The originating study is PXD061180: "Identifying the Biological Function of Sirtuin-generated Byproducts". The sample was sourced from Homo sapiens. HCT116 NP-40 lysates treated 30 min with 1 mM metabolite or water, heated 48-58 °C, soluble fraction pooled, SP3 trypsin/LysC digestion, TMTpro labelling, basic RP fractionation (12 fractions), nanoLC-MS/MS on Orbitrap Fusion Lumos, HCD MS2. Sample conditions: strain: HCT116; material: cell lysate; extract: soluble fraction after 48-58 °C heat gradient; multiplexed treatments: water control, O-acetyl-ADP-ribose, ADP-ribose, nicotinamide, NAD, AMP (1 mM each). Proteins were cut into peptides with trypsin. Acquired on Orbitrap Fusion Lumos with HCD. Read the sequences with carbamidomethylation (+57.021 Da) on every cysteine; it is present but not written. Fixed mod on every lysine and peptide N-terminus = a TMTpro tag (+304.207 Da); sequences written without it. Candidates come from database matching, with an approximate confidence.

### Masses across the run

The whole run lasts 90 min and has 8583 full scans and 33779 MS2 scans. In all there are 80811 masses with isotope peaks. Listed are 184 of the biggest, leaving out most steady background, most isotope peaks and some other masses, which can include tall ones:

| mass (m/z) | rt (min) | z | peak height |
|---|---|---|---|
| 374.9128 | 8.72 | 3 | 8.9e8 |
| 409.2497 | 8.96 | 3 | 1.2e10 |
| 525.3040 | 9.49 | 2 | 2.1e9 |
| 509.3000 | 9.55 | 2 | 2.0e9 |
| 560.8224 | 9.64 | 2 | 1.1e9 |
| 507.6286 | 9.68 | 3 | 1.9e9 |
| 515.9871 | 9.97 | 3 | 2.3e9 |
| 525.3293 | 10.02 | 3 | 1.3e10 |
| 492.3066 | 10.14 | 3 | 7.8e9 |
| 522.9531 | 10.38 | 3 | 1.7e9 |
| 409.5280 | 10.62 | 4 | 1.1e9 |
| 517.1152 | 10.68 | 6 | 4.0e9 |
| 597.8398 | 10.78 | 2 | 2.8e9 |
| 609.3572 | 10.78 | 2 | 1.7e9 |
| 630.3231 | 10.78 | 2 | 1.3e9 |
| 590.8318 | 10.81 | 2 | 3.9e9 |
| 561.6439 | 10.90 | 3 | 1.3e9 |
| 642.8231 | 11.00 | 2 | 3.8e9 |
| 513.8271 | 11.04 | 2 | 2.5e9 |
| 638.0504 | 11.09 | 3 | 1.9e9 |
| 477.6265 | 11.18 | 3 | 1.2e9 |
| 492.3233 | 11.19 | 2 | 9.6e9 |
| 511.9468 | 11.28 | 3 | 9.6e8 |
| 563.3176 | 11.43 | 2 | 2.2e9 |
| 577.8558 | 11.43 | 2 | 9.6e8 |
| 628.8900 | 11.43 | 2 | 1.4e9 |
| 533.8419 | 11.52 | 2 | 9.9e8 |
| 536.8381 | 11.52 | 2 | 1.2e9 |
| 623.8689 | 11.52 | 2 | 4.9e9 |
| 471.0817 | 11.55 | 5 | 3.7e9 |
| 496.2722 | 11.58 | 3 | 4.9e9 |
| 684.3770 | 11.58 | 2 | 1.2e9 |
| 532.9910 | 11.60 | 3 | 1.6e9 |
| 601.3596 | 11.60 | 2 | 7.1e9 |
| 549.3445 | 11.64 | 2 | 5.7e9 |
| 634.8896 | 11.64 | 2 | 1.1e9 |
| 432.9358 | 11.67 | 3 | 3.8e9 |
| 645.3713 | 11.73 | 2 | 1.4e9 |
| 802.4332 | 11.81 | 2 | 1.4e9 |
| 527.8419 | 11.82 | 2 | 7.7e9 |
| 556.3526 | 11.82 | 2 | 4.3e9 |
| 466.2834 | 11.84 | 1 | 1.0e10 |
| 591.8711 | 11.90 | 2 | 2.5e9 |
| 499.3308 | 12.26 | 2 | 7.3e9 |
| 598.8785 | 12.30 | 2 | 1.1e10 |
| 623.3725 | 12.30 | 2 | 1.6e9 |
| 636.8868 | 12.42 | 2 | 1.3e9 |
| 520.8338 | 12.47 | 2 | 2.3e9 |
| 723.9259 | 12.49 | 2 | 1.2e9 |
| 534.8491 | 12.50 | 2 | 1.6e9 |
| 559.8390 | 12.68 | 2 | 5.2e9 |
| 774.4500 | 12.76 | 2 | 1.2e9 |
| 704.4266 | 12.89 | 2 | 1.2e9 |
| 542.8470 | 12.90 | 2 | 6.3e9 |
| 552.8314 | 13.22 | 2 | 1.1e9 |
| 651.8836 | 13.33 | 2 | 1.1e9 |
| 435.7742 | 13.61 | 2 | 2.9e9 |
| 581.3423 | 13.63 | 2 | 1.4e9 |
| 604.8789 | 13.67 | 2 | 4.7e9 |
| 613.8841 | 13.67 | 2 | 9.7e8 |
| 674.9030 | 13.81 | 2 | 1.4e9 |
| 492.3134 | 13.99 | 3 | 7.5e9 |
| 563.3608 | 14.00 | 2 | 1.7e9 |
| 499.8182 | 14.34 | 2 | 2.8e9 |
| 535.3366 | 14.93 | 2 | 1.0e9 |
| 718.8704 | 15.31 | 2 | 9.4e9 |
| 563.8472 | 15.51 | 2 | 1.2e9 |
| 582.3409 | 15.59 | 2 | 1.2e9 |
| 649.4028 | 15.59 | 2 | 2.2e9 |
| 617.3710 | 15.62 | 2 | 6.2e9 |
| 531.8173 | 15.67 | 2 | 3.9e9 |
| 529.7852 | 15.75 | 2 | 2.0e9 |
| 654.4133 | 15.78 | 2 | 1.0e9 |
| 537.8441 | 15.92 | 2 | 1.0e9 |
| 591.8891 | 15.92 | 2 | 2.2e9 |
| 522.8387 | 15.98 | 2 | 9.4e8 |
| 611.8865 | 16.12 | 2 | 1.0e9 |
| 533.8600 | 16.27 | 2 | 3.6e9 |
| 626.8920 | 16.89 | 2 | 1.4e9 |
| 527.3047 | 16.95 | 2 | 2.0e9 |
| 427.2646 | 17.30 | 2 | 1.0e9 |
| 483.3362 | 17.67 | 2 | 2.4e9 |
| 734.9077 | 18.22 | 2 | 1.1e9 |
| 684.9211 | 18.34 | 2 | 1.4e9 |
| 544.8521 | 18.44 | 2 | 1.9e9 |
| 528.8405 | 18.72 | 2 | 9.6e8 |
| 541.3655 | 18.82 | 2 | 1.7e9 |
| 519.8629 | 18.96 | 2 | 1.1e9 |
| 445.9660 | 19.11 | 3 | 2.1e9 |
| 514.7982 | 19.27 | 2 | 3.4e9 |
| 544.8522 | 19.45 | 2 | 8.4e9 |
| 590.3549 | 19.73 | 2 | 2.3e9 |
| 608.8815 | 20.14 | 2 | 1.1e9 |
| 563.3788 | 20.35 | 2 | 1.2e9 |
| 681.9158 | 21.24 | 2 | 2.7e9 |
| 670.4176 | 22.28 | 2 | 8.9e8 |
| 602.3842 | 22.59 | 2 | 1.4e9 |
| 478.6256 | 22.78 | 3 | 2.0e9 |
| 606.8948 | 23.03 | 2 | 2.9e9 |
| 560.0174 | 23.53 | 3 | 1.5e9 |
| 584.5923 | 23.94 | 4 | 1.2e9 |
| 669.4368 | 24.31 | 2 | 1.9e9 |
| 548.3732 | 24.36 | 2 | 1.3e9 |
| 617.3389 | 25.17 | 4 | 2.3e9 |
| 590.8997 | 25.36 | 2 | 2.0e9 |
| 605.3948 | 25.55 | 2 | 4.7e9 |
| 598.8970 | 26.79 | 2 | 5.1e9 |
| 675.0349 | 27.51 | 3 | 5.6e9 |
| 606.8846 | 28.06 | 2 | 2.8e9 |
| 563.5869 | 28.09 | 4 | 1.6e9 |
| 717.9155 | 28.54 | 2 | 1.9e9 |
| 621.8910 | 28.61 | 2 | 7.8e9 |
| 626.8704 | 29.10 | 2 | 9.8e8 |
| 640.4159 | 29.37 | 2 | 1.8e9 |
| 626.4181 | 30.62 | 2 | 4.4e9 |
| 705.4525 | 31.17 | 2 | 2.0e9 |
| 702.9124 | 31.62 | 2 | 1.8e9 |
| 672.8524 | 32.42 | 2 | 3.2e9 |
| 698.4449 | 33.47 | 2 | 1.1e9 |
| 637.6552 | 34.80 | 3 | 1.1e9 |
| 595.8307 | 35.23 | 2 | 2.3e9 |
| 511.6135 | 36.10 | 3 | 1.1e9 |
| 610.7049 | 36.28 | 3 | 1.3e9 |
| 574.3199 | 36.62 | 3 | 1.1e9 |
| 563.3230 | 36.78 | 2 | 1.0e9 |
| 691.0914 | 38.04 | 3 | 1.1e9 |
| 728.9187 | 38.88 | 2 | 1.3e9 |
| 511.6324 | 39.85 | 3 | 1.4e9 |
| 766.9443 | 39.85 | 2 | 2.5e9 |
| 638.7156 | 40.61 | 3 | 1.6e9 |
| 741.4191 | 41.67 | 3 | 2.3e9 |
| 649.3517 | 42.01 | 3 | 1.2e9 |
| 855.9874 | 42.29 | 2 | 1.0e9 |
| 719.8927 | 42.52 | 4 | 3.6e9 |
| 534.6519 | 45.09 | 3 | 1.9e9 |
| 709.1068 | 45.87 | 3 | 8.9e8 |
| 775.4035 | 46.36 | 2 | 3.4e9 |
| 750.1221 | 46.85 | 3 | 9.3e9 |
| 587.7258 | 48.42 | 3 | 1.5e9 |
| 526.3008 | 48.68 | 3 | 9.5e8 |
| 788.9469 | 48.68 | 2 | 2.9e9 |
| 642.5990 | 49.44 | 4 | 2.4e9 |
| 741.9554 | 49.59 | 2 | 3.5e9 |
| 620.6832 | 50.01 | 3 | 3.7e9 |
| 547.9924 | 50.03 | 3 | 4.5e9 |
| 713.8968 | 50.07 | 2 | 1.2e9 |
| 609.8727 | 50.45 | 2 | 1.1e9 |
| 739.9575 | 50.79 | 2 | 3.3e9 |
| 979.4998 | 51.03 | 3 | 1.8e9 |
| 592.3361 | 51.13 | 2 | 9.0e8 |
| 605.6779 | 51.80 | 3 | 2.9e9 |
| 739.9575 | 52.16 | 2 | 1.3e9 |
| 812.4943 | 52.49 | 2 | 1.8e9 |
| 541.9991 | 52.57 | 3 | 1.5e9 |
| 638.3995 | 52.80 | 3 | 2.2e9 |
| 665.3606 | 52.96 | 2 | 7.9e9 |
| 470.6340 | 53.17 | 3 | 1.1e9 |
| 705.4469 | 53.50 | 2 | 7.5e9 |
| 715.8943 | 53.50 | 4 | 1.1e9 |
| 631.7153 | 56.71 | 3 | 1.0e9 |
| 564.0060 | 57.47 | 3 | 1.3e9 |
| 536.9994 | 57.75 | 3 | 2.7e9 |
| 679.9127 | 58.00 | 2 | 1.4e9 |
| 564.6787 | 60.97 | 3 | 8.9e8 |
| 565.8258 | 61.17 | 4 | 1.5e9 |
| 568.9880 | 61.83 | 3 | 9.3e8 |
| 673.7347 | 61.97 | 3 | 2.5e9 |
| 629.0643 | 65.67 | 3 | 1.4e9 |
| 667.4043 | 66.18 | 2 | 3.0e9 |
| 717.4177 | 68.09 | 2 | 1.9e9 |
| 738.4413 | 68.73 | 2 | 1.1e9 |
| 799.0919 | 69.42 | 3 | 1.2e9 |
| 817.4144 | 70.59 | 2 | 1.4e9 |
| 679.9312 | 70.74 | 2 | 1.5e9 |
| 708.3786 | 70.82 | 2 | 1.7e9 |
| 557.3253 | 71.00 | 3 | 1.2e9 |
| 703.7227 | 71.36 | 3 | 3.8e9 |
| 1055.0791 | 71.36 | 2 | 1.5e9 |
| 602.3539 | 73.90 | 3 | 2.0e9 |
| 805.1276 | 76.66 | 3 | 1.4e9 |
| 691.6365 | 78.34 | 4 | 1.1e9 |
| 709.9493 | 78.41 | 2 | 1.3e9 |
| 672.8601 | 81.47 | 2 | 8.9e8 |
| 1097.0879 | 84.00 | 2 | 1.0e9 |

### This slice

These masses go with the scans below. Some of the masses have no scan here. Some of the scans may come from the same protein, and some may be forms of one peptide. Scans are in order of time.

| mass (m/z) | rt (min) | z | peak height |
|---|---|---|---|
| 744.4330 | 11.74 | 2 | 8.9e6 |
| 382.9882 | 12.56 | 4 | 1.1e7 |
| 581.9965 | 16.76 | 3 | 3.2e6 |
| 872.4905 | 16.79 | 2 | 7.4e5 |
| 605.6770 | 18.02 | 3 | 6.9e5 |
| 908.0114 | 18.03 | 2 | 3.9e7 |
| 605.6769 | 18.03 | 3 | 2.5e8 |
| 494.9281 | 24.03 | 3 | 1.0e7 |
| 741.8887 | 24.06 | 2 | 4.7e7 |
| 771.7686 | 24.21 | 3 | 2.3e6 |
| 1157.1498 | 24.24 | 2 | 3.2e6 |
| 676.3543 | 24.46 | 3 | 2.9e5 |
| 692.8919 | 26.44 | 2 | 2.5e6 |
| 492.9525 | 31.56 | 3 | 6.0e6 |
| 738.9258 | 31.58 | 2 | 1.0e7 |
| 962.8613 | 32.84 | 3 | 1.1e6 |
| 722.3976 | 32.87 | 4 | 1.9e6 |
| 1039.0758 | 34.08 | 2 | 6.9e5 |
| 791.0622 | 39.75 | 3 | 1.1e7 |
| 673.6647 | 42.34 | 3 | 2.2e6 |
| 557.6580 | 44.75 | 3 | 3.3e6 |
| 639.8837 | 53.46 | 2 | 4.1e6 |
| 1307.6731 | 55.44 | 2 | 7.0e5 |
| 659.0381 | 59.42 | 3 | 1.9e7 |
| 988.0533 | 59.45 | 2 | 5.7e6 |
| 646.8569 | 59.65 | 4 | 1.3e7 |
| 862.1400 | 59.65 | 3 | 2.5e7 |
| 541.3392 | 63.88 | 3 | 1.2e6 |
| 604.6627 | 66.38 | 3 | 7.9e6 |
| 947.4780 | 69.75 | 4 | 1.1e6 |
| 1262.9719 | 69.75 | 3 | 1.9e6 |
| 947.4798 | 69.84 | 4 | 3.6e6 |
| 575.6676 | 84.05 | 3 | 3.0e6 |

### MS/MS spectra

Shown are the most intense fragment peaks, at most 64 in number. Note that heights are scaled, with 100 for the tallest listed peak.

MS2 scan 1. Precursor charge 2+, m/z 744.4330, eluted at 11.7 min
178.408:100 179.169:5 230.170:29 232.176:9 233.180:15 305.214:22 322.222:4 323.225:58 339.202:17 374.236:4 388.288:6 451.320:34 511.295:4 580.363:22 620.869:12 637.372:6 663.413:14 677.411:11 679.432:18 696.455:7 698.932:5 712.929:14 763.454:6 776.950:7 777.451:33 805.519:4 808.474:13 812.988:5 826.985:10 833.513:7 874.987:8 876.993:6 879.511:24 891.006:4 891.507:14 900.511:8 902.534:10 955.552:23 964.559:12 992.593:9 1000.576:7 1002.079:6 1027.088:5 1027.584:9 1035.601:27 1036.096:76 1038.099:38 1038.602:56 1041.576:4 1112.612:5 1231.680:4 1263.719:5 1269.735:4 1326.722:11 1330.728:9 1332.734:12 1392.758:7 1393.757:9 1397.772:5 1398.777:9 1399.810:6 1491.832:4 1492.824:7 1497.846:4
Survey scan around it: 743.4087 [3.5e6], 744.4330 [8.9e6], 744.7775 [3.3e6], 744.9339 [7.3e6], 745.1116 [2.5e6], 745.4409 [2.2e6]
Interpretation: no confident match

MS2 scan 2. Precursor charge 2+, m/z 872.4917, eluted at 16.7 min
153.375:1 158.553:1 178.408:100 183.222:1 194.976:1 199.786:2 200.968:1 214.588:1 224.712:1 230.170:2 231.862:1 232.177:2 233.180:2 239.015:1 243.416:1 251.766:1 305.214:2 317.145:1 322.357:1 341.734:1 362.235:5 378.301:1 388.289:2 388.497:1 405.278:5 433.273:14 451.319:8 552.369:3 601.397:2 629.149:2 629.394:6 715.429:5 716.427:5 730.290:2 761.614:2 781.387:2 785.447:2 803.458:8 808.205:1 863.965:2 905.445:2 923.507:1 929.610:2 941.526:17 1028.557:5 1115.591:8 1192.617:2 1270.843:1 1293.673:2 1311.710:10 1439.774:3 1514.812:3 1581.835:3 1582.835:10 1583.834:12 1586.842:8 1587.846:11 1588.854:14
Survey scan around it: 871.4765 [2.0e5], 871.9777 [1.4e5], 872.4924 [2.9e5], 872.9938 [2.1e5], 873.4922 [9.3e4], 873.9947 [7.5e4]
Interpretation: GAPVSSPEYTK
Confidence in the match: 0.99
Fragment ions: 451.319 y(1) | 552.369 y(2) | 715.429 y(3) | 941.526 y(5) | 1028.557 y(6) | 1115.591 y(7) | 1311.710 y(9) | 362.235 b(1) | 433.273 b(2) | 629.394 b(4) | 716.427 b(5) | 803.458 b(6) | 1192.617 b(9) | 1293.673 b(10) | 923.507 y(5)-H2O | 785.447 b(6)-H2O | 405.278 a(2) | 601.397 a(4) | 305.214 tag ion

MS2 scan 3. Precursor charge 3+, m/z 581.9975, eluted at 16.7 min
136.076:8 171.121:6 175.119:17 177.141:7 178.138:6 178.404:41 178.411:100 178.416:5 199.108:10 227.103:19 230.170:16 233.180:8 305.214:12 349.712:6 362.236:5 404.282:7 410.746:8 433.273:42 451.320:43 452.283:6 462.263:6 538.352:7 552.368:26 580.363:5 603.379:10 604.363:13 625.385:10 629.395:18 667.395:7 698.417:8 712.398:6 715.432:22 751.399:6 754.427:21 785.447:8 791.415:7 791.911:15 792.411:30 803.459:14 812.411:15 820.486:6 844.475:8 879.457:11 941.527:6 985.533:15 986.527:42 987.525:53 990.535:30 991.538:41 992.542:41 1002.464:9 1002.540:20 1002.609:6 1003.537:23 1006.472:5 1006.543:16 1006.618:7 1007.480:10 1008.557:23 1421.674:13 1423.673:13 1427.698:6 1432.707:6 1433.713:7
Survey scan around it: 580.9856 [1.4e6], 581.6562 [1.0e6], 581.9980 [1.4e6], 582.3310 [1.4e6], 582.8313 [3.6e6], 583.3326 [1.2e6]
Same neutral mass as scan 2, at another charge and at about the same time. The peaks in common include scan 2's b(1), b(2), b(4), b(6), y(1), y(2), y(3) and y(5).
Interpretation: GAPVSSPEYTK
Confidence in the match: 0.99
Fragment ions: 451.320 y(1) | 552.368 y(2) | 715.432 y(3) | 844.475 y(4) | 941.527 y(5) | 362.236 b(1) | 433.273 b(2) | 629.395 b(4) | 803.459 b(6) | 462.263 y(5)-H2O++ | 698.417 b(5)-H2O | 785.447 b(6)-H2O | 136.076 imm. Y | 305.214 tag ion

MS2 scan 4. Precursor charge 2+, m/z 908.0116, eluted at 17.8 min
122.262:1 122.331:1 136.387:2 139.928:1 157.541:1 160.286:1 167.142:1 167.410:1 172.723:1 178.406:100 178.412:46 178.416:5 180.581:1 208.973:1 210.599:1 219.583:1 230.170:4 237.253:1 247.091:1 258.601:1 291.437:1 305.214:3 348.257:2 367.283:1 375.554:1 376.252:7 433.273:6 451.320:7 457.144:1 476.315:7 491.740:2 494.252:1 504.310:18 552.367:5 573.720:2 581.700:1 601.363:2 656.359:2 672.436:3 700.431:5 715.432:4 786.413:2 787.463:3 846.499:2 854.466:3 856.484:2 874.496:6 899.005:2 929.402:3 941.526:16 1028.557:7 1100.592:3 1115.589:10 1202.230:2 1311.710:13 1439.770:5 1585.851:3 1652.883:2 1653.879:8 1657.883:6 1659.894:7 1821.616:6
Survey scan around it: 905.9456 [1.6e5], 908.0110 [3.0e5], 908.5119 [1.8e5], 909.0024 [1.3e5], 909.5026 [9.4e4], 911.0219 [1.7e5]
Against scan 3, the neutral mass is about 71.04 Da heavier. Shared peaks include that scan's y(1), y(2), y(3) and y(5). Moved by the same mass: that scan's b(1) to 433.273 (b(2) here), b(2) to 504.310 (b(3) here), b(4) to 700.431 (b(5) here), b(6) to 874.496 (b(7) here).
Interpretation: AGAPVSSPEYTK
Confidence in the match: 0.99
Fragment ions: 451.320 y(1) | 552.367 y(2) | 715.432 y(3) | 941.526 y(5) | 1028.557 y(6) | 1115.589 y(7) | 1311.710 y(9) | 656.359 y(9)++ | 1439.770 y(11) | 376.252 b(1) | 433.273 b(2) | 504.310 b(3) | 601.363 b(4) | 700.431 b(5) | 787.463 b(6) | 874.496 b(7) | 1100.592 b(9) | 856.484 b(7)-H2O | 348.257 a(1) | 476.315 a(3) | 672.436 a(5) | 846.499 a(7) | 899.005 prec-H2O++ | 305.214 tag ion

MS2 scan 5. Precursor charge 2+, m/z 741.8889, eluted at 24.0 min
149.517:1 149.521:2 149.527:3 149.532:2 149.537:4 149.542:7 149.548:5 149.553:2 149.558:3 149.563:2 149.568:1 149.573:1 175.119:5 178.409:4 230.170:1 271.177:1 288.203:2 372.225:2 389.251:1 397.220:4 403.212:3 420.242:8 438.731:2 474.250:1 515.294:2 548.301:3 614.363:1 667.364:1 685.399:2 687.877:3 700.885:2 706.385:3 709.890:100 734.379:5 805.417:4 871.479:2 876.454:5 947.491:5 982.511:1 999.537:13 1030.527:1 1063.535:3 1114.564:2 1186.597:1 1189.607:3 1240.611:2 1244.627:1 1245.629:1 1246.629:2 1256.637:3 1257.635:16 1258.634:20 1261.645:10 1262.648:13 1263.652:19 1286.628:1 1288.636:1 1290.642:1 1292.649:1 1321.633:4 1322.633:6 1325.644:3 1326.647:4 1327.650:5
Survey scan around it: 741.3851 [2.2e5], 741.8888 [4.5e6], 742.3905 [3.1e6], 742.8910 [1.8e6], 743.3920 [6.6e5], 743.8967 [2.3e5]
Interpretation: DQWAAAM[Oxidation]TLR
Confidence in the match: 0.90
Fragment ions: 175.119 y(1) | 288.203 y(2) | 389.251 y(3) | 1063.535 y(9) | 420.242 b(1) | 548.301 b(2) | 734.379 b(3) | 805.417 b(4) | 876.454 b(5) | 947.491 b(6) | 271.177 y(2)-NH3 | 372.225 y(3)-NH3 | 614.363 y(6)-CH4SO | 685.399 y(7)-CH4SO | 871.479 y(8)-CH4SO | 999.537 y(9)-CH4SO | 1030.527 b(7)-CH4SO | 1290.642 b(9)-H2O | 706.385 a(3) | 709.890 prec-CH4SO++

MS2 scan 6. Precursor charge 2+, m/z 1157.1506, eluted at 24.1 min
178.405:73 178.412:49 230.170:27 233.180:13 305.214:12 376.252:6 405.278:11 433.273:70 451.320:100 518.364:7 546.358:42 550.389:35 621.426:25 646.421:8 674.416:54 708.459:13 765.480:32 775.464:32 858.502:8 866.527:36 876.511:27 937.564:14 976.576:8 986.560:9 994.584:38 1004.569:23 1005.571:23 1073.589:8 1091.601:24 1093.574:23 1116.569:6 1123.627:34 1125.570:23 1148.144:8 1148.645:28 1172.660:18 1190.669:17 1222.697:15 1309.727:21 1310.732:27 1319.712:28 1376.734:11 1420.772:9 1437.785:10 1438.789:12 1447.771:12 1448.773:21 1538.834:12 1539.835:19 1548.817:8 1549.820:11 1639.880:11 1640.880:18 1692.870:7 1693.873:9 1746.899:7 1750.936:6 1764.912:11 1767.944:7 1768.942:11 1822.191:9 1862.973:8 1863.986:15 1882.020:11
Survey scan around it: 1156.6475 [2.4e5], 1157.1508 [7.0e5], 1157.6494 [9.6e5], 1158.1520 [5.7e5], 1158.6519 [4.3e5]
Interpretation: QLQTTQSVEGATGSAVK
Confidence in the match: 0.99
Fragment ions: 451.320 y(1) | 550.389 y(2) | 621.426 y(3) | 708.459 y(4) | 765.480 y(5) | 866.527 y(6) | 937.564 y(7) | 994.584 y(8) | 1123.627 y(9) | 1222.697 y(10) | 1309.727 y(11) | 1437.785 y(12) | 1538.834 y(13) | 1639.880 y(14) | 1767.944 y(15) | 433.273 b(1) | 546.358 b(2) | 674.416 b(3) | 775.464 b(4) | 876.511 b(5) | 1004.569 b(6) | 1091.601 b(7) | 1190.669 b(8) | 1319.712 b(9) | 1376.734 b(10) | 1447.771 b(11) | 1548.817 b(12) | 1692.870 b(14) | 1862.973 b(16) | 976.576 y(8)-H2O | 1420.772 y(12)-NH3 | 1863.986 y(16)-NH3 | 858.502 b(5)-H2O | 986.560 b(6)-H2O | 1073.589 b(7)-H2O | 1172.660 b(8)-H2O | 405.278 a(1) | 518.364 a(2) | 646.421 a(3) | 1148.144 prec-H2O++ | 1148.645 prec-NH3++ | 305.214 tag ion | 1005.571 b(6) isotope | 1310.732 y(11) isotope | 1438.789 y(12) isotope | 1539.835 y(13) isotope | 1549.820 b(12) isotope | 1640.880 y(14) isotope | 1693.873 b(14) isotope | 1768.942 y(15) isotope

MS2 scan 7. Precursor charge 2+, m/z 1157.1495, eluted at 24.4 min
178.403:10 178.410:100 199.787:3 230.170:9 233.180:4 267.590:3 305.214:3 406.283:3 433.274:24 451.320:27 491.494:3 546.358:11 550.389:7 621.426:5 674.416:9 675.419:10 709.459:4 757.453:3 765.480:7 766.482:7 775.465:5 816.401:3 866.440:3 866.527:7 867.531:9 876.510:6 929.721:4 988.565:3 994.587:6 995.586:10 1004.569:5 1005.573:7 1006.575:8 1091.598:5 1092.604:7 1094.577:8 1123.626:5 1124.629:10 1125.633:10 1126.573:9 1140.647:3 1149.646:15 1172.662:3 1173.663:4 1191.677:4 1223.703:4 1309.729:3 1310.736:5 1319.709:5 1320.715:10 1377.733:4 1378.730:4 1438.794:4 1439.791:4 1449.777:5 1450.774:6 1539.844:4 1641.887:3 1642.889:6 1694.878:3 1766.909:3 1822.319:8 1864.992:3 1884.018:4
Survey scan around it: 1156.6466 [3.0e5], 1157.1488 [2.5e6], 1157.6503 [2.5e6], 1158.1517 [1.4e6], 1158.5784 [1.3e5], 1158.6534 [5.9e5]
Same precursor as scan 6 and at about the same time. Recurring here: that scan's y(1), y(2), y(3), y(5), y(6), y(8), y(9) and y(11).
Interpretation: QLQTTQSVEGATGSAVK
Confidence in the match: 0.99
Fragment ions: 451.320 y(1) | 550.389 y(2) | 621.426 y(3) | 765.480 y(5) | 866.527 y(6) | 994.587 y(8) | 1123.626 y(9) | 1309.729 y(11) | 433.274 b(1) | 546.358 b(2) | 674.416 b(3) | 775.465 b(4) | 876.510 b(5) | 1004.569 b(6) | 1091.598 b(7) | 1319.709 b(9) | 757.453 b(4)-H2O | 1172.662 b(8)-H2O | 305.214 tag ion | 1310.736 y(11) isotope

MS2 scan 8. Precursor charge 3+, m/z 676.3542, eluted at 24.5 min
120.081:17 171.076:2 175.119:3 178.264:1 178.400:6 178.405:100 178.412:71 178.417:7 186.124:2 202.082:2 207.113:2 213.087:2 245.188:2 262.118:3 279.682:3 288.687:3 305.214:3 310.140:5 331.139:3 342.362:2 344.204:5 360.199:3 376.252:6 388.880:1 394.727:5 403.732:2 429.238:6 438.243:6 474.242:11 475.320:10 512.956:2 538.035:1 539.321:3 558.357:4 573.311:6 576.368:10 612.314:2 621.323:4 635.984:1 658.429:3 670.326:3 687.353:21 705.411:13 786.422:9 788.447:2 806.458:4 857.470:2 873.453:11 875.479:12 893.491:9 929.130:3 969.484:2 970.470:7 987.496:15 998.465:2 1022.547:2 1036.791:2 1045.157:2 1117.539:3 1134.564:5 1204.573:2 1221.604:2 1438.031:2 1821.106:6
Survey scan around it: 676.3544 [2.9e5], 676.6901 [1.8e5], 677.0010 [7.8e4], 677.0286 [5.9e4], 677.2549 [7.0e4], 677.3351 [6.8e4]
Interpretation: AVTETSFNSVNVNGQR
Confidence in the match: 0.99
Fragment ions: 175.119 y(1) | 360.199 y(3) | 474.242 y(4) | 573.311 y(5) | 687.353 y(6) | 786.422 y(7) | 873.453 y(8) | 987.496 y(9) | 1134.564 y(10) | 1221.604 y(11) | 376.252 b(1) | 475.320 b(2) | 576.368 b(3) | 705.411 b(4) | 806.458 b(5) | 893.491 b(6) | 670.326 y(6)-NH3 | 969.484 y(9)-H2O | 970.470 y(9)-NH3 | 1117.539 y(10)-NH3 | 1204.573 y(11)-NH3 | 558.357 b(3)-H2O | 788.447 b(5)-H2O | 875.479 b(6)-H2O | 1022.547 b(7)-H2O | 202.082 int(NS) | 262.118 int(FN) | 120.081 imm. F | 305.214 tag ion

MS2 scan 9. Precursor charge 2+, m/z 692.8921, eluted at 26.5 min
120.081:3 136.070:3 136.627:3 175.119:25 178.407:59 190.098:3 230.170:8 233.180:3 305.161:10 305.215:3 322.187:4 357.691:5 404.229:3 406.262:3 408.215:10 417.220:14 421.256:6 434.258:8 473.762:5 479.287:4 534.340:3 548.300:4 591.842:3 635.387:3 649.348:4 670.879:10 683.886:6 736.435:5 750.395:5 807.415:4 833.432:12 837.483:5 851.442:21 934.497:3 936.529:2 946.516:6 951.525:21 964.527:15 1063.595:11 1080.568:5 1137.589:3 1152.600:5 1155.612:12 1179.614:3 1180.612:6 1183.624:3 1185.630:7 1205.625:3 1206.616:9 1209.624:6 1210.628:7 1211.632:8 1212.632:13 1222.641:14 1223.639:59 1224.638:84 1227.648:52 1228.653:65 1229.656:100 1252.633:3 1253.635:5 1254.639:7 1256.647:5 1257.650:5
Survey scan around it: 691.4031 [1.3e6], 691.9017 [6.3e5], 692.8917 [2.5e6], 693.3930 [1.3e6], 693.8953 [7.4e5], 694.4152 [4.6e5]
Interpretation: ENTTTIVFR
Confidence in the match: 0.99
Fragment ions: 175.119 y(1) | 322.187 y(2) | 421.256 y(3) | 534.340 y(4) | 635.387 y(5) | 736.435 y(6) | 837.483 y(7) | 951.525 y(8) | 434.258 b(1) | 548.300 b(2) | 649.348 b(3) | 750.395 b(4) | 851.442 b(5) | 964.527 b(6) | 1063.595 b(7) | 305.161 y(2)-NH3 | 404.229 y(3)-NH3 | 934.497 y(8)-NH3 | 833.432 b(5)-H2O | 946.516 b(6)-H2O | 406.262 a(1) | 936.529 a(6) | 683.886 prec-H2O++ | 120.081 imm. F | 305.215 tag ion

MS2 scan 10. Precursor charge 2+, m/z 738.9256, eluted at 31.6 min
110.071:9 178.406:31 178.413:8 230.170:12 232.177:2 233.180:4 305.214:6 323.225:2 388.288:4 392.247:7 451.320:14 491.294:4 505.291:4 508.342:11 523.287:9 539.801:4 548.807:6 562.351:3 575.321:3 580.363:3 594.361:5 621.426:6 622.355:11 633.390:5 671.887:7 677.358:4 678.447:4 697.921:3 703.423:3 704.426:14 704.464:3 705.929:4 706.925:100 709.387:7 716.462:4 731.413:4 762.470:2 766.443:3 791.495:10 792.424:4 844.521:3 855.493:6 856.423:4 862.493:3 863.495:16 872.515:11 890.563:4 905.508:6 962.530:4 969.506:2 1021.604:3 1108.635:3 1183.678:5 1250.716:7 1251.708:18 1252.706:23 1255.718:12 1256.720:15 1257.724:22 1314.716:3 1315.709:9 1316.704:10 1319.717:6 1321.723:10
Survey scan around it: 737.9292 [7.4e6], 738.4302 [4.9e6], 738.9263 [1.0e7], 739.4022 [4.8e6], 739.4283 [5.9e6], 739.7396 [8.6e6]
Interpretation: SMVSM[Oxidation]LGK
Confidence in the match: 0.90
Fragment ions: 451.320 y(1) | 508.342 y(2) | 621.426 y(3) | 855.493 y(5) | 392.247 b(1) | 523.287 b(2) | 622.355 b(3) | 709.387 b(4) | 856.423 b(5) | 969.506 b(6) | 704.464 y(4)-CH4SO | 791.495 y(5)-CH4SO | 890.563 y(6)-CH4SO | 1021.604 y(7)-CH4SO | 792.424 b(5)-CH4SO | 905.508 b(6)-CH4SO | 962.530 b(7)-CH4SO | 594.361 a(3) | 706.925 prec-CH4SO++ | 305.214 tag ion

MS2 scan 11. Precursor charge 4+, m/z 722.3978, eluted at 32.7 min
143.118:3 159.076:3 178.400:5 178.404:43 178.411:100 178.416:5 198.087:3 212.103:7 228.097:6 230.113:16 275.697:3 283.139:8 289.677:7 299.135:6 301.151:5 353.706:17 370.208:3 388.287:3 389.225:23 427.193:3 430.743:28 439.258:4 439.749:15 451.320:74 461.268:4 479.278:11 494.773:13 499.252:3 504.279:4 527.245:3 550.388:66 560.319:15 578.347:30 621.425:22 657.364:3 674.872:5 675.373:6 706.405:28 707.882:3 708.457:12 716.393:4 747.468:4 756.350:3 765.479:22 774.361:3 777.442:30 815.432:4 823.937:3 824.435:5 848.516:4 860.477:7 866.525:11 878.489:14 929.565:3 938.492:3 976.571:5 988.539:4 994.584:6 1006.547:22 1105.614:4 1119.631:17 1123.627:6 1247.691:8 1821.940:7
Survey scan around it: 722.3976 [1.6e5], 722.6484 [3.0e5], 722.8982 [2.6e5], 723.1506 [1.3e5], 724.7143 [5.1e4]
Relative to scan 6, this peptide measures about 573.28 Da heavier. Recurring here: scan 6's y(1), y(2), y(3), y(4), y(5), y(6), y(8) and y(9). Moved by the same mass: that scan's b(1) to 1006.547 (b(7) here), b(2) to 1119.631 (b(8) here), b(3) to 1247.691 (b(9) here).
Interpretation: SSVQATQLQTTQSVEGATGSAVK
Confidence in the match: 0.99
Fragment ions: 451.320 y(1) | 550.388 y(2) | 275.697 y(2)++ | 621.425 y(3) | 708.457 y(4) | 765.479 y(5) | 866.525 y(6) | 994.584 y(8) | 1123.627 y(9) | 479.278 b(2) | 578.347 b(3) | 706.405 b(4) | 777.442 b(5) | 878.489 b(6) | 1006.547 b(7) | 1119.631 b(8) | 1247.691 b(9) | 747.468 y(5)-H2O | 848.516 y(6)-H2O | 976.571 y(8)-H2O | 1105.614 y(9)-H2O | 461.268 b(2)-H2O | 860.477 b(6)-H2O | 988.539 b(7)-H2O | 159.076 int(TG) | 212.103 int(TQ-H2O) | 230.113 int(TQ) | 283.139 int(QAT-H2O) | 301.151 int(QAT) | 370.208 int(QLQ)

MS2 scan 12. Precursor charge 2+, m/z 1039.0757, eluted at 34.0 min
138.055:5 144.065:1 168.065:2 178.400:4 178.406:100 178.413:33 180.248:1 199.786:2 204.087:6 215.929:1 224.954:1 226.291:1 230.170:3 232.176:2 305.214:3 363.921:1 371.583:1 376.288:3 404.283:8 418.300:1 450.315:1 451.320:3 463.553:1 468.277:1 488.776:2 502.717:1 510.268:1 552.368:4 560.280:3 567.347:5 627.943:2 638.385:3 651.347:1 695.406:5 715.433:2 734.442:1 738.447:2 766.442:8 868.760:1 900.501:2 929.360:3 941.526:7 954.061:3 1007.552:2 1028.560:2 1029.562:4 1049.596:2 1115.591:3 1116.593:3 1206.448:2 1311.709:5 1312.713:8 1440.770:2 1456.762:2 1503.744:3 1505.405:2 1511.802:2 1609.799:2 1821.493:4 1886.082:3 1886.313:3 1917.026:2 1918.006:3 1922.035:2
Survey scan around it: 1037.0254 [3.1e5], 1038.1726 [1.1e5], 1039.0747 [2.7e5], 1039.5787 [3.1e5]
Compared with scan 4, the neutral mass is about 262.13 Da heavier. The peaks in common include that scan's y(1), y(2), y(3), y(5), y(6), y(7) and y(9). Moved by the same mass: scan 4's b(1) to 638.385 (b(3) here), b(2) to 695.406 (b(4) here), b(3) to 766.442 (b(5) here), b(6) to 1049.596 (b(8) here).
Interpretation: VYAGAPVSSPEYTK
Confidence in the match: 0.99
Fragment ions: 451.320 y(1) | 552.368 y(2) | 715.433 y(3) | 941.526 y(5) | 1028.560 y(6) | 1115.591 y(7) | 1311.709 y(9) | 404.283 b(1) | 567.347 b(2) | 638.385 b(3) | 695.406 b(4) | 766.442 b(5) | 1049.596 b(8) | 376.288 a(1) | 738.447 a(5) | 305.214 tag ion | 1116.593 y(7) isotope

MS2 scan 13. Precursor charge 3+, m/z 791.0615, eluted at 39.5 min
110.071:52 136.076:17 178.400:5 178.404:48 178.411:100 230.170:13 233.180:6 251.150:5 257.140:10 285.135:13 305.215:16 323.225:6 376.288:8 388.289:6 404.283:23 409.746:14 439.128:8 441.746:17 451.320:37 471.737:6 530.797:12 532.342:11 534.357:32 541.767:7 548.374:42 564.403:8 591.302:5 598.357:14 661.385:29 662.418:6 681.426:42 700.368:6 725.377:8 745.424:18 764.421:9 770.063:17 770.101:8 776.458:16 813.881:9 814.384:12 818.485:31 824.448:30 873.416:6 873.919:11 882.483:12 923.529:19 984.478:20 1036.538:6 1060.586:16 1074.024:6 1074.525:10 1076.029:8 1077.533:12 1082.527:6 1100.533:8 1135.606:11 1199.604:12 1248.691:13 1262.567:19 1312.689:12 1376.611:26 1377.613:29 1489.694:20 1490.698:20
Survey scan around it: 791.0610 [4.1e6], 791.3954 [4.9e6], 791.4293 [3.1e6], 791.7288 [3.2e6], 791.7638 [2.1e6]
Interpretation: VQEYCYDNIHFM[Oxidation]K
Confidence in the match: 0.99
Fragment ions: 451.320 y(1) | 598.357 y(2) | 745.424 y(3) | 882.483 y(4) | 441.746 y(4)++ | 404.283 b(1) | 532.342 b(2) | 661.385 b(3) | 824.448 b(4) | 984.478 b(5) | 1262.567 b(7) | 1376.611 b(8) | 1489.694 b(9) | 813.881 b(10)++ | 534.357 y(2)-CH4SO | 681.426 y(3)-CH4SO | 818.485 y(4)-CH4SO | 409.746 y(4)-CH4SO++ | 376.288 a(1) | 439.128 int(CYD) | 110.071 imm. H | 136.076 imm. Y | 305.215 tag ion | 814.384 b(10)++ isotope | 1377.613 b(8) isotope | 1490.698 b(9) isotope

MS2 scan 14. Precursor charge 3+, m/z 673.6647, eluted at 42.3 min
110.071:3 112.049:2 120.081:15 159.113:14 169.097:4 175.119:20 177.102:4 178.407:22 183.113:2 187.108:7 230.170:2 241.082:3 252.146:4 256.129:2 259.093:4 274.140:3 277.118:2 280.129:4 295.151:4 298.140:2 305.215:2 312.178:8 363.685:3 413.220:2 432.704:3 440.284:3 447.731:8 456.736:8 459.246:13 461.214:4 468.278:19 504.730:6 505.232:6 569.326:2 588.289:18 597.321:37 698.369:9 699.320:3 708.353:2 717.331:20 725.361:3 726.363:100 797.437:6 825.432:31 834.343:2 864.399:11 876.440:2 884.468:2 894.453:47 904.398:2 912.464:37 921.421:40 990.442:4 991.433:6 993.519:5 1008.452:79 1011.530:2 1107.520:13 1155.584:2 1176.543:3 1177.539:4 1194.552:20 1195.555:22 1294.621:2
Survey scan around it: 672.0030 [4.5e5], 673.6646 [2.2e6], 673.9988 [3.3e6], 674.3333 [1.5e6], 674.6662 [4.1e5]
Interpretation: YEEVSVSGFEEFHR
Confidence in the match: 0.99
Fragment ions: 175.119 y(1) | 312.178 y(2) | 459.246 y(3) | 588.289 y(4) | 717.331 y(5) | 864.399 y(6) | 432.704 y(6)++ | 921.421 y(7) | 461.214 y(7)++ | 1008.452 y(8) | 504.730 y(8)++ | 1107.520 y(9) | 1194.552 y(10) | 468.278 b(1) | 597.321 b(2) | 726.363 b(3) | 825.432 b(4) | 912.464 b(5) | 1011.530 b(6) | 1155.584 b(8) | 295.151 y(2)-NH3 | 699.320 y(5)-H2O | 904.398 y(7)-NH3 | 990.442 y(8)-H2O | 991.433 y(8)-NH3 | 1176.543 y(10)-H2O | 708.353 b(3)-H2O | 894.453 b(5)-H2O | 993.519 b(6)-H2O | 440.284 a(1) | 569.326 a(2) | 698.369 a(3) | 797.437 a(4) | 884.468 a(5) | 159.113 int(VS-CO) | 169.097 int(VS-H2O) | 187.108 int(VS) | 241.082 int(EE-H2O) | 256.129 int(SVS-H2O) | 259.093 int(EE) | 274.140 int(SVS) | 277.118 int(FE) | 110.071 imm. H | 120.081 imm. F | 305.215 tag ion | 505.232 y(8)++ isotope | 1177.539 y(10)-H2O isotope | 1195.555 y(10) isotope

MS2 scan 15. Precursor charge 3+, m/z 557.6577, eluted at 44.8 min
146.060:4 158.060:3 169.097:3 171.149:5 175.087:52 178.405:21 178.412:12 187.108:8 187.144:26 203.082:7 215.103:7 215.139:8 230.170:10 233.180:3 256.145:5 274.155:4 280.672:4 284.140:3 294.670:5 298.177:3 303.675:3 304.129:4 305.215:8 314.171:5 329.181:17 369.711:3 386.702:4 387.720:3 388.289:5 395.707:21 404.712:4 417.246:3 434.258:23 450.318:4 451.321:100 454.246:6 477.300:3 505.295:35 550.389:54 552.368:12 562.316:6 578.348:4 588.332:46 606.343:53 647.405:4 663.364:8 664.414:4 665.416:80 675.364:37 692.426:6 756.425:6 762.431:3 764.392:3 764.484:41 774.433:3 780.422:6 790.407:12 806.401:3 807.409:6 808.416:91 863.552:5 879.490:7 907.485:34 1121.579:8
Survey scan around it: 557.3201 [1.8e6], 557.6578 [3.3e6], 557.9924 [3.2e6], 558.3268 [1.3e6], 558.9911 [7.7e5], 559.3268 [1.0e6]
Interpretation: EATW[Oxidation]VVDVK
Confidence in the match: 0.90
Fragment ions: 451.321 y(1) | 550.389 y(2) | 665.416 y(3) | 764.484 y(4) | 863.552 y(5) | 434.258 b(1) | 505.295 b(2) | 606.343 b(3) | 808.416 b(4) | 907.485 b(5) | 1121.579 b(7) | 647.405 y(3)-H2O | 588.332 b(3)-H2O | 790.407 b(4)-H2O | 477.300 a(2) | 578.348 a(3) | 780.422 a(4) | 879.490 a(5) | 187.108 int(VD-CO) | 215.103 int(VD) | 304.129 int(TW[Oxidation]) | 314.171 int(VVD) | 305.215 tag ion

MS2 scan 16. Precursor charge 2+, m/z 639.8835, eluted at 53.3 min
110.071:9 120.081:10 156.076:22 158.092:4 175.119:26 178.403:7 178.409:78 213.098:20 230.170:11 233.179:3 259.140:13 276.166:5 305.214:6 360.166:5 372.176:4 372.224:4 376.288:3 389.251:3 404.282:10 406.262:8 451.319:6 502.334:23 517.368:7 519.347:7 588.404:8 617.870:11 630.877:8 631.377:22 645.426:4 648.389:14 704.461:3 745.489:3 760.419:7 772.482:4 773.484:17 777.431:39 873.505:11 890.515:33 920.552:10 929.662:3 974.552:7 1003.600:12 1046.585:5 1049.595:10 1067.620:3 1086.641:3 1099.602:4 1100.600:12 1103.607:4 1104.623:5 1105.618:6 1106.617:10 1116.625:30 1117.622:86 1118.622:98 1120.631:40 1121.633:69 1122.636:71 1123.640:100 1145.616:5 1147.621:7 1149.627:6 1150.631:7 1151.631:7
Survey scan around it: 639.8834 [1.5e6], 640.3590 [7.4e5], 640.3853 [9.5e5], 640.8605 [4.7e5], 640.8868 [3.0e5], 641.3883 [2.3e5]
Interpretation: TIEELLTR
Confidence in the match: 0.99
Fragment ions: 175.119 y(1) | 276.166 y(2) | 389.251 y(3) | 502.334 y(4) | 631.377 y(5) | 760.419 y(6) | 873.505 y(7) | 406.262 b(1) | 519.347 b(2) | 648.389 b(3) | 777.431 b(4) | 890.515 b(5) | 1003.600 b(6) | 158.092 y(1)-NH3 | 259.140 y(2)-NH3 | 372.224 y(3)-NH3 | 1086.641 b(7)-H2O | 630.877 prec-H2O++ | 372.176 int(IEE) | 305.214 tag ion

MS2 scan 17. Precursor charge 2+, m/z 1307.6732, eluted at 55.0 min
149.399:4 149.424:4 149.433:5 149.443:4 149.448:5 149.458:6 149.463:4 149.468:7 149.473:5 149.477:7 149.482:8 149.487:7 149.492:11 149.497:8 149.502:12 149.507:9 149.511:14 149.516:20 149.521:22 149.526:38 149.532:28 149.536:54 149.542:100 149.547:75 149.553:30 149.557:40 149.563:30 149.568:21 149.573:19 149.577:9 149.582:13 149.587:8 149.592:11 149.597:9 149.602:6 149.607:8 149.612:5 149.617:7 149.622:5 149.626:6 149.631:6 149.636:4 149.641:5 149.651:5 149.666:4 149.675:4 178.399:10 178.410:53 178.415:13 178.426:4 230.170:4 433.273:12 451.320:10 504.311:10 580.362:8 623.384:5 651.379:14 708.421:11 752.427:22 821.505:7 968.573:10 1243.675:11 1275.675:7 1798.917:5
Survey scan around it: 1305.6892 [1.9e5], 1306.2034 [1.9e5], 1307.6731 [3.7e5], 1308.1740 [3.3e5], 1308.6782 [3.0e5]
Interpretation: QAFTPSSTM[Oxidation]M[Oxidation]EVFLQEK
Confidence in the match: 0.90
Fragment ions: 451.320 y(1) | 580.362 y(2) | 708.421 y(3) | 821.505 y(4) | 968.573 y(5) | 433.273 b(1) | 504.311 b(2) | 651.379 b(3) | 752.427 b(4) | 1798.917 y(13)-CH4SO | 623.384 a(3) | 1275.675 prec-CH4SO++

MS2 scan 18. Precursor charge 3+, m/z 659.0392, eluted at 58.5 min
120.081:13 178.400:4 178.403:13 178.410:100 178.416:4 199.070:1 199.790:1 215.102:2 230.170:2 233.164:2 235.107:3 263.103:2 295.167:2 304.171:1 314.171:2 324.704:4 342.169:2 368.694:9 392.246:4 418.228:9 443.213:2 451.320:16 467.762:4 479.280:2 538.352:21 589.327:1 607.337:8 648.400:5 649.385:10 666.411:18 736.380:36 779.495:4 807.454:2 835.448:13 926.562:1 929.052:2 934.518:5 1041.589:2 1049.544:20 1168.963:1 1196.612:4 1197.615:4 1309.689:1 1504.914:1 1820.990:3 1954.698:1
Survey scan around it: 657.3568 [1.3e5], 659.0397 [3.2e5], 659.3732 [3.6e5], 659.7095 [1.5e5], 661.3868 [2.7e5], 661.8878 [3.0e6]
Interpretation: SSQEVVDFIQSK
Confidence in the match: 0.99
Fragment ions: 451.320 y(1) | 538.352 y(2) | 666.411 y(3) | 779.495 y(4) | 926.562 y(5) | 1041.589 y(6) | 392.246 b(1) | 479.280 b(2) | 607.337 b(3) | 736.380 b(4) | 835.448 b(5) | 934.518 b(6) | 1049.544 b(7) | 1196.612 b(8) | 1309.689 b(9) | 648.400 y(3)-H2O | 649.385 y(3)-NH3 | 324.704 y(3)-H2O++ | 589.327 b(3)-H2O | 807.454 a(5) | 215.102 int(VD) | 235.107 int(DF-CO) | 263.103 int(DF) | 314.171 int(VVD) | 443.213 int(EVVD) | 120.081 imm. F | 1197.615 b(8) isotope

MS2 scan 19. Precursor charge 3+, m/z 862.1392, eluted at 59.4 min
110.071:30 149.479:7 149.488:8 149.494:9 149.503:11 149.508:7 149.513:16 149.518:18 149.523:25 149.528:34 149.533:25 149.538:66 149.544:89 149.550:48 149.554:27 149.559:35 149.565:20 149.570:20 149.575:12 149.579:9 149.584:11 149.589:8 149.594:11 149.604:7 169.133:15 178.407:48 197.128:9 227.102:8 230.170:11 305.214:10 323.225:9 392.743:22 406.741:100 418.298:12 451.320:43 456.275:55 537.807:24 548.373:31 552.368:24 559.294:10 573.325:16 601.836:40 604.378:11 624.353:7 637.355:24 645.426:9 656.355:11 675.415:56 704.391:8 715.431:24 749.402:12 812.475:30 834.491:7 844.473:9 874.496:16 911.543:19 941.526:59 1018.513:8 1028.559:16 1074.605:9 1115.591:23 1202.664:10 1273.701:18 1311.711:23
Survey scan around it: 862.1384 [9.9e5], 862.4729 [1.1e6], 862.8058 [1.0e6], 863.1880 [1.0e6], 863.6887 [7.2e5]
Against scan 12, the neutral mass is about 507.26 Da heavier. The peaks in common include that scan's y(1), y(2), y(3), y(5), y(6), y(7) and y(9). Shifted by that mass: that scan's b(1) to 911.543 (b(5) here), b(2) to 1074.605 (b(6) here), b(4) to 1202.664 (b(8) here), b(5) to 1273.701 (b(9) here).
Interpretation: LWAHVYAGAPVSSPEYTK
Confidence in the match: 0.99
Fragment ions: 451.320 y(1) | 552.368 y(2) | 715.431 y(3) | 844.473 y(4) | 941.526 y(5) | 1028.559 y(6) | 1115.591 y(7) | 1311.711 y(9) | 656.355 y(9)++ | 418.298 b(1) | 604.378 b(2) | 675.415 b(3) | 812.475 b(4) | 406.741 b(4)++ | 911.543 b(5) | 456.275 b(5)++ | 1074.605 b(6) | 537.807 b(6)++ | 573.325 b(7)++ | 1202.664 b(8) | 601.836 b(8)++ | 1273.701 b(9) | 637.355 b(9)++ | 169.133 int(PV-CO) | 197.128 int(PV) | 227.102 int(PE) | 110.071 imm. H | 305.214 tag ion

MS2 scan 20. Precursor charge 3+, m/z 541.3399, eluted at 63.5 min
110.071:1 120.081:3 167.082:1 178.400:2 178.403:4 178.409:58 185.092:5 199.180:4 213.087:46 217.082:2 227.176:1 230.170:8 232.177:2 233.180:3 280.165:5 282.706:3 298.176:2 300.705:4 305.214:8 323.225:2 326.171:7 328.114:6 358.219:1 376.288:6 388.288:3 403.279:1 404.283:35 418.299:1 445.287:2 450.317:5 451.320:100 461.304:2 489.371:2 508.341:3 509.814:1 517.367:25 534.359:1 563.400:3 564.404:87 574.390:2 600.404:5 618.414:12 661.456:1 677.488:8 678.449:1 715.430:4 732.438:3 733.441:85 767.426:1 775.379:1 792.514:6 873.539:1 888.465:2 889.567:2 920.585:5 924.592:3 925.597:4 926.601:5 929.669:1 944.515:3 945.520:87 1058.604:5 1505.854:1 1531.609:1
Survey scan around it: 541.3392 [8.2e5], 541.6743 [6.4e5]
Interpretation: VITDPDILK
Confidence in the match: 0.99
Fragment ions: 451.320 y(1) | 564.404 y(2) | 282.706 y(2)++ | 677.488 y(3) | 792.514 y(4) | 889.567 y(5) | 445.287 y(5)++ | 404.283 b(1) | 517.367 b(2) | 618.414 b(3) | 733.441 b(4) | 945.520 b(6) | 1058.604 b(7) | 600.404 b(3)-H2O | 715.430 b(4)-H2O | 376.288 a(1) | 489.371 a(2) | 185.092 int(DP-CO) | 199.180 int(IL-CO) | 213.087 int(DP) | 217.082 int(TD) | 227.176 int(IL) | 326.171 int(PDI) | 328.114 int(DPD) | 305.214 tag ion

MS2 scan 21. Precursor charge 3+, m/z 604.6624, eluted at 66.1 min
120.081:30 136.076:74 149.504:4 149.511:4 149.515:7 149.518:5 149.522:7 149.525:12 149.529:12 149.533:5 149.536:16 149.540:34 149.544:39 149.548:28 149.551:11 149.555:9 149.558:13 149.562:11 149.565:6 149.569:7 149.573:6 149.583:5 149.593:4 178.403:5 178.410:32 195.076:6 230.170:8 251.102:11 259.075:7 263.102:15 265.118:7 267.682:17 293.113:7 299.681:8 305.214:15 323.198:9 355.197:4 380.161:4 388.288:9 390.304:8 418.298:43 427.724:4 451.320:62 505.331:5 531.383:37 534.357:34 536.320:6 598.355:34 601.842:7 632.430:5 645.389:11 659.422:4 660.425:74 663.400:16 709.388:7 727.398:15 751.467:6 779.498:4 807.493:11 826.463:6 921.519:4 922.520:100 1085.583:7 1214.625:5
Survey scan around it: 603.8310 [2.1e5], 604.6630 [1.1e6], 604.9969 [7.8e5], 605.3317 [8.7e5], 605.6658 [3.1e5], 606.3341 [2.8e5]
Interpretation: ILEFDYEM[Oxidation]K
Confidence in the match: 0.99
Fragment ions: 451.320 y(1) | 598.355 y(2) | 299.681 y(2)++ | 727.398 y(3) | 418.298 b(1) | 531.383 b(2) | 660.425 b(3) | 807.493 b(4) | 922.520 b(5) | 1085.583 b(6) | 1214.625 b(7) | 534.357 y(2)-CH4SO | 267.682 y(2)-CH4SO++ | 663.400 y(3)-CH4SO | 709.388 y(3)-H2O | 355.197 y(3)-H2O++ | 826.463 y(4)-CH4SO | 390.304 a(1) | 632.430 a(3) | 779.498 a(4) | 263.102 int(FD) | 265.118 int(YE-CO) | 293.113 int(YE) | 120.081 imm. F | 136.076 imm. Y | 305.214 tag ion

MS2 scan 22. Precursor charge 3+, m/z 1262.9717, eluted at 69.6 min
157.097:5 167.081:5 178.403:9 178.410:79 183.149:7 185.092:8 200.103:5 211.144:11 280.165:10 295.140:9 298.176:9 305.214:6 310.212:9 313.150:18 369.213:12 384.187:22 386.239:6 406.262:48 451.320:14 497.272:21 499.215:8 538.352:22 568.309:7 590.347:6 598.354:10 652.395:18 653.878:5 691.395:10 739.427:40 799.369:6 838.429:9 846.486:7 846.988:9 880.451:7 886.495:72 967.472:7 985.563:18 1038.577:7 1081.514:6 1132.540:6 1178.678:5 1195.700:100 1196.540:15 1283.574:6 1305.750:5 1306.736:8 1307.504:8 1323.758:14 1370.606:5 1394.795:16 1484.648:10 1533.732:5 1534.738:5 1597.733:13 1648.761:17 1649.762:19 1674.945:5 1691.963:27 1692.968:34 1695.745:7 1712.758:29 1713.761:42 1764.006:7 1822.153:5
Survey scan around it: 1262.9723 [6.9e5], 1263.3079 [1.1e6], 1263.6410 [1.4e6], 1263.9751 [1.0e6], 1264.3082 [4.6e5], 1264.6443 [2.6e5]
Interpretation: TPSTM[Oxidation]ENDSSNLDPSQAPSLAQPLVFSNSK
Confidence in the match: 0.99
Fragment ions: 451.320 y(1) | 538.352 y(2) | 652.395 y(3) | 739.427 y(4) | 886.495 y(5) | 985.563 y(6) | 1195.700 y(8) | 598.354 y(8)++ | 1323.758 y(9) | 1394.795 y(10) | 1691.963 y(13) | 846.486 y(13)++ | 406.262 b(1) | 590.347 b(3) | 691.395 b(4) | 838.429 b(5) | 967.472 b(6) | 1081.514 b(7) | 1196.540 b(8) | 1283.574 b(9) | 1370.606 b(10) | 1484.648 b(11) | 1597.733 b(12) | 1712.758 b(13) | 1178.678 y(8)-NH3 | 1305.750 y(9)-H2O | 1306.736 y(9)-NH3 | 1674.945 y(13)-NH3 | 1132.540 b(8)-CH4SO | 1533.732 b(12)-CH4SO | 1648.761 b(13)-CH4SO | 1695.745 b(13)-NH3 | 157.097 int(PS-CO) | 167.081 int(PS-H2O) | 183.149 int(PL-CO) | 185.092 int(PS) | 200.103 int(QA) | 211.144 int(PL) | 280.165 int(PSL-H2O) | 295.140 int(PSQ-H2O) | 298.176 int(PSL) | 310.212 int(PLV) | 313.150 int(PSQ) | 369.213 int(APSL) | 384.187 int(PSQA) | 497.272 int(PSLAQ) | 305.214 tag ion | 846.988 y(13)++ isotope | 1534.738 b(12)-CH4SO isotope | 1649.762 b(13)-CH4SO isotope | 1692.968 y(13) isotope | 1713.761 b(13) isotope

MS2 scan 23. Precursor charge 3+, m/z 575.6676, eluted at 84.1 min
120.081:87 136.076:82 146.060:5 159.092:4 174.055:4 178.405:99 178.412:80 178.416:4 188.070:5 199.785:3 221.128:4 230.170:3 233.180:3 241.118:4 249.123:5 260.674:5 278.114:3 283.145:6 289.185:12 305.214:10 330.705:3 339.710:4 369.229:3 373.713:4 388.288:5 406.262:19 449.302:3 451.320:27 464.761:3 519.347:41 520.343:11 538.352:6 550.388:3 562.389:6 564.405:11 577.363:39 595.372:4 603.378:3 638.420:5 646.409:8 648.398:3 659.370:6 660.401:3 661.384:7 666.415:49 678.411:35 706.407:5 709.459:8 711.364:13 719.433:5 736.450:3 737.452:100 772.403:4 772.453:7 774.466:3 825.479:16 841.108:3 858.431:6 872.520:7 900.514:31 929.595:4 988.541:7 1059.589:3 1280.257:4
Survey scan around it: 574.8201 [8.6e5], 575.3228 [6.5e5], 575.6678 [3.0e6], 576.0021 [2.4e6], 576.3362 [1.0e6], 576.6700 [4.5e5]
Interpretation: unidentified

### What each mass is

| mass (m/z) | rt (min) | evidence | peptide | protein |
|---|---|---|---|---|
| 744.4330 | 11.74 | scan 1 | unknown | - |
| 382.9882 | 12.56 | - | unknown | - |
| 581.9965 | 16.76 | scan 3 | GAPVSSPEYTK | UBE2K |
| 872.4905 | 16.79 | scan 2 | GAPVSSPEYTK | UBE2K |
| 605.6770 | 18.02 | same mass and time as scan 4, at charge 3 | AGAPVSSPEYTK | UBE2K |
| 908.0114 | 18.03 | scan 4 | AGAPVSSPEYTK | UBE2K |
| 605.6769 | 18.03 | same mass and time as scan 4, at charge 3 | AGAPVSSPEYTK | UBE2K |
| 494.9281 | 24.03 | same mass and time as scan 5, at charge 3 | DQWAAAM[Oxidation]TLR | UBE2K |
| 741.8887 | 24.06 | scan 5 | DQWAAAM[Oxidation]TLR | UBE2K |
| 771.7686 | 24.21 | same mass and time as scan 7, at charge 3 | QLQTTQSVEGATGSAVK | UBAP2L |
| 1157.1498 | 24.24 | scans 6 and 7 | QLQTTQSVEGATGSAVK | UBAP2L |
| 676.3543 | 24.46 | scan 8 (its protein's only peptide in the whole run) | AVTETSFNSVNVNGQR | ASPM (rests on one peptide) |
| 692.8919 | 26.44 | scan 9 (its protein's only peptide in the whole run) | ENTTTIVFR | KNTC1 (rests on one peptide) |
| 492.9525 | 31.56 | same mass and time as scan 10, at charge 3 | SMVSM[Oxidation]LGK | UBAP2L |
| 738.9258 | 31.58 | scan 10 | SMVSM[Oxidation]LGK | UBAP2L |
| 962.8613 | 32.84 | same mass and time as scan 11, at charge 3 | SSVQATQLQTTQSVEGATGSAVK | UBAP2L |
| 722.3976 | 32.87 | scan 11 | SSVQATQLQTTQSVEGATGSAVK | UBAP2L |
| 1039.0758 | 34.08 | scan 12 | VYAGAPVSSPEYTK | UBE2K |
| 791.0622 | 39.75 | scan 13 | VQEYCYDNIHFM[Oxidation]K | BZW2 |
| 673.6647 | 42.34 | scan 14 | YEEVSVSGFEEFHR | TXNDC17 |
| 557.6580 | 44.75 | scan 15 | EATW[Oxidation]VVDVK | SCP2 |
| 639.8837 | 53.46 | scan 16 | TIEELLTR | PPM1G |
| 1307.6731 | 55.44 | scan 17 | QAFTPSSTM[Oxidation]M[Oxidation]EVFLQEK | UBAP2L |
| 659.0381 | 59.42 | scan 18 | SSQEVVDFIQSK | PPM1G |
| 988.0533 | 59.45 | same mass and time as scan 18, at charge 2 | SSQEVVDFIQSK | PPM1G |
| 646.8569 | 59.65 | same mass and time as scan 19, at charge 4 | LWAHVYAGAPVSSPEYTK | UBE2K |
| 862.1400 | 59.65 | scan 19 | LWAHVYAGAPVSSPEYTK | UBE2K |
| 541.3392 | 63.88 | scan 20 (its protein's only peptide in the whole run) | VITDPDILK | DGKA (rests on one peptide) |
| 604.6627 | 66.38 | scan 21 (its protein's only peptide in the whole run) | ILEFDYEM[Oxidation]K | DSCC1 (rests on one peptide) |
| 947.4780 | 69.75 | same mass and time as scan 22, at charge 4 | TPSTM[Oxidation]ENDSSNLDPSQAPSLAQPLVFSNSK | UBAP2L |
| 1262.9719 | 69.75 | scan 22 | TPSTM[Oxidation]ENDSSNLDPSQAPSLAQPLVFSNSK | UBAP2L |
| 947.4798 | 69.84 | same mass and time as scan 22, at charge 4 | TPSTM[Oxidation]ENDSSNLDPSQAPSLAQPLVFSNSK | UBAP2L |
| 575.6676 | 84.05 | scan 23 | unknown | - |

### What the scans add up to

- Scans 2, 3, 4, 5, 12 and 19: 5 peptides of Ubiquitin-conjugating enzyme E2 K (UBE2K, P61086). These scans cover residues 98-107 and 147-164 of its 200 residues.
- Scans 6, 7, 10, 11, 17 and 22: 5 peptides of Ubiquitin-associated protein 2-like (UBAP2L, Q14157). These scans cover residues 291-320, 337-344, 422-438 and 622-644 of its 1087 residues.
- Scans 16 and 18: 2 peptides of Protein phosphatase 1G (PPM1G, O15355). These scans cover residues 152-159 and 448-459 of its 546 residues.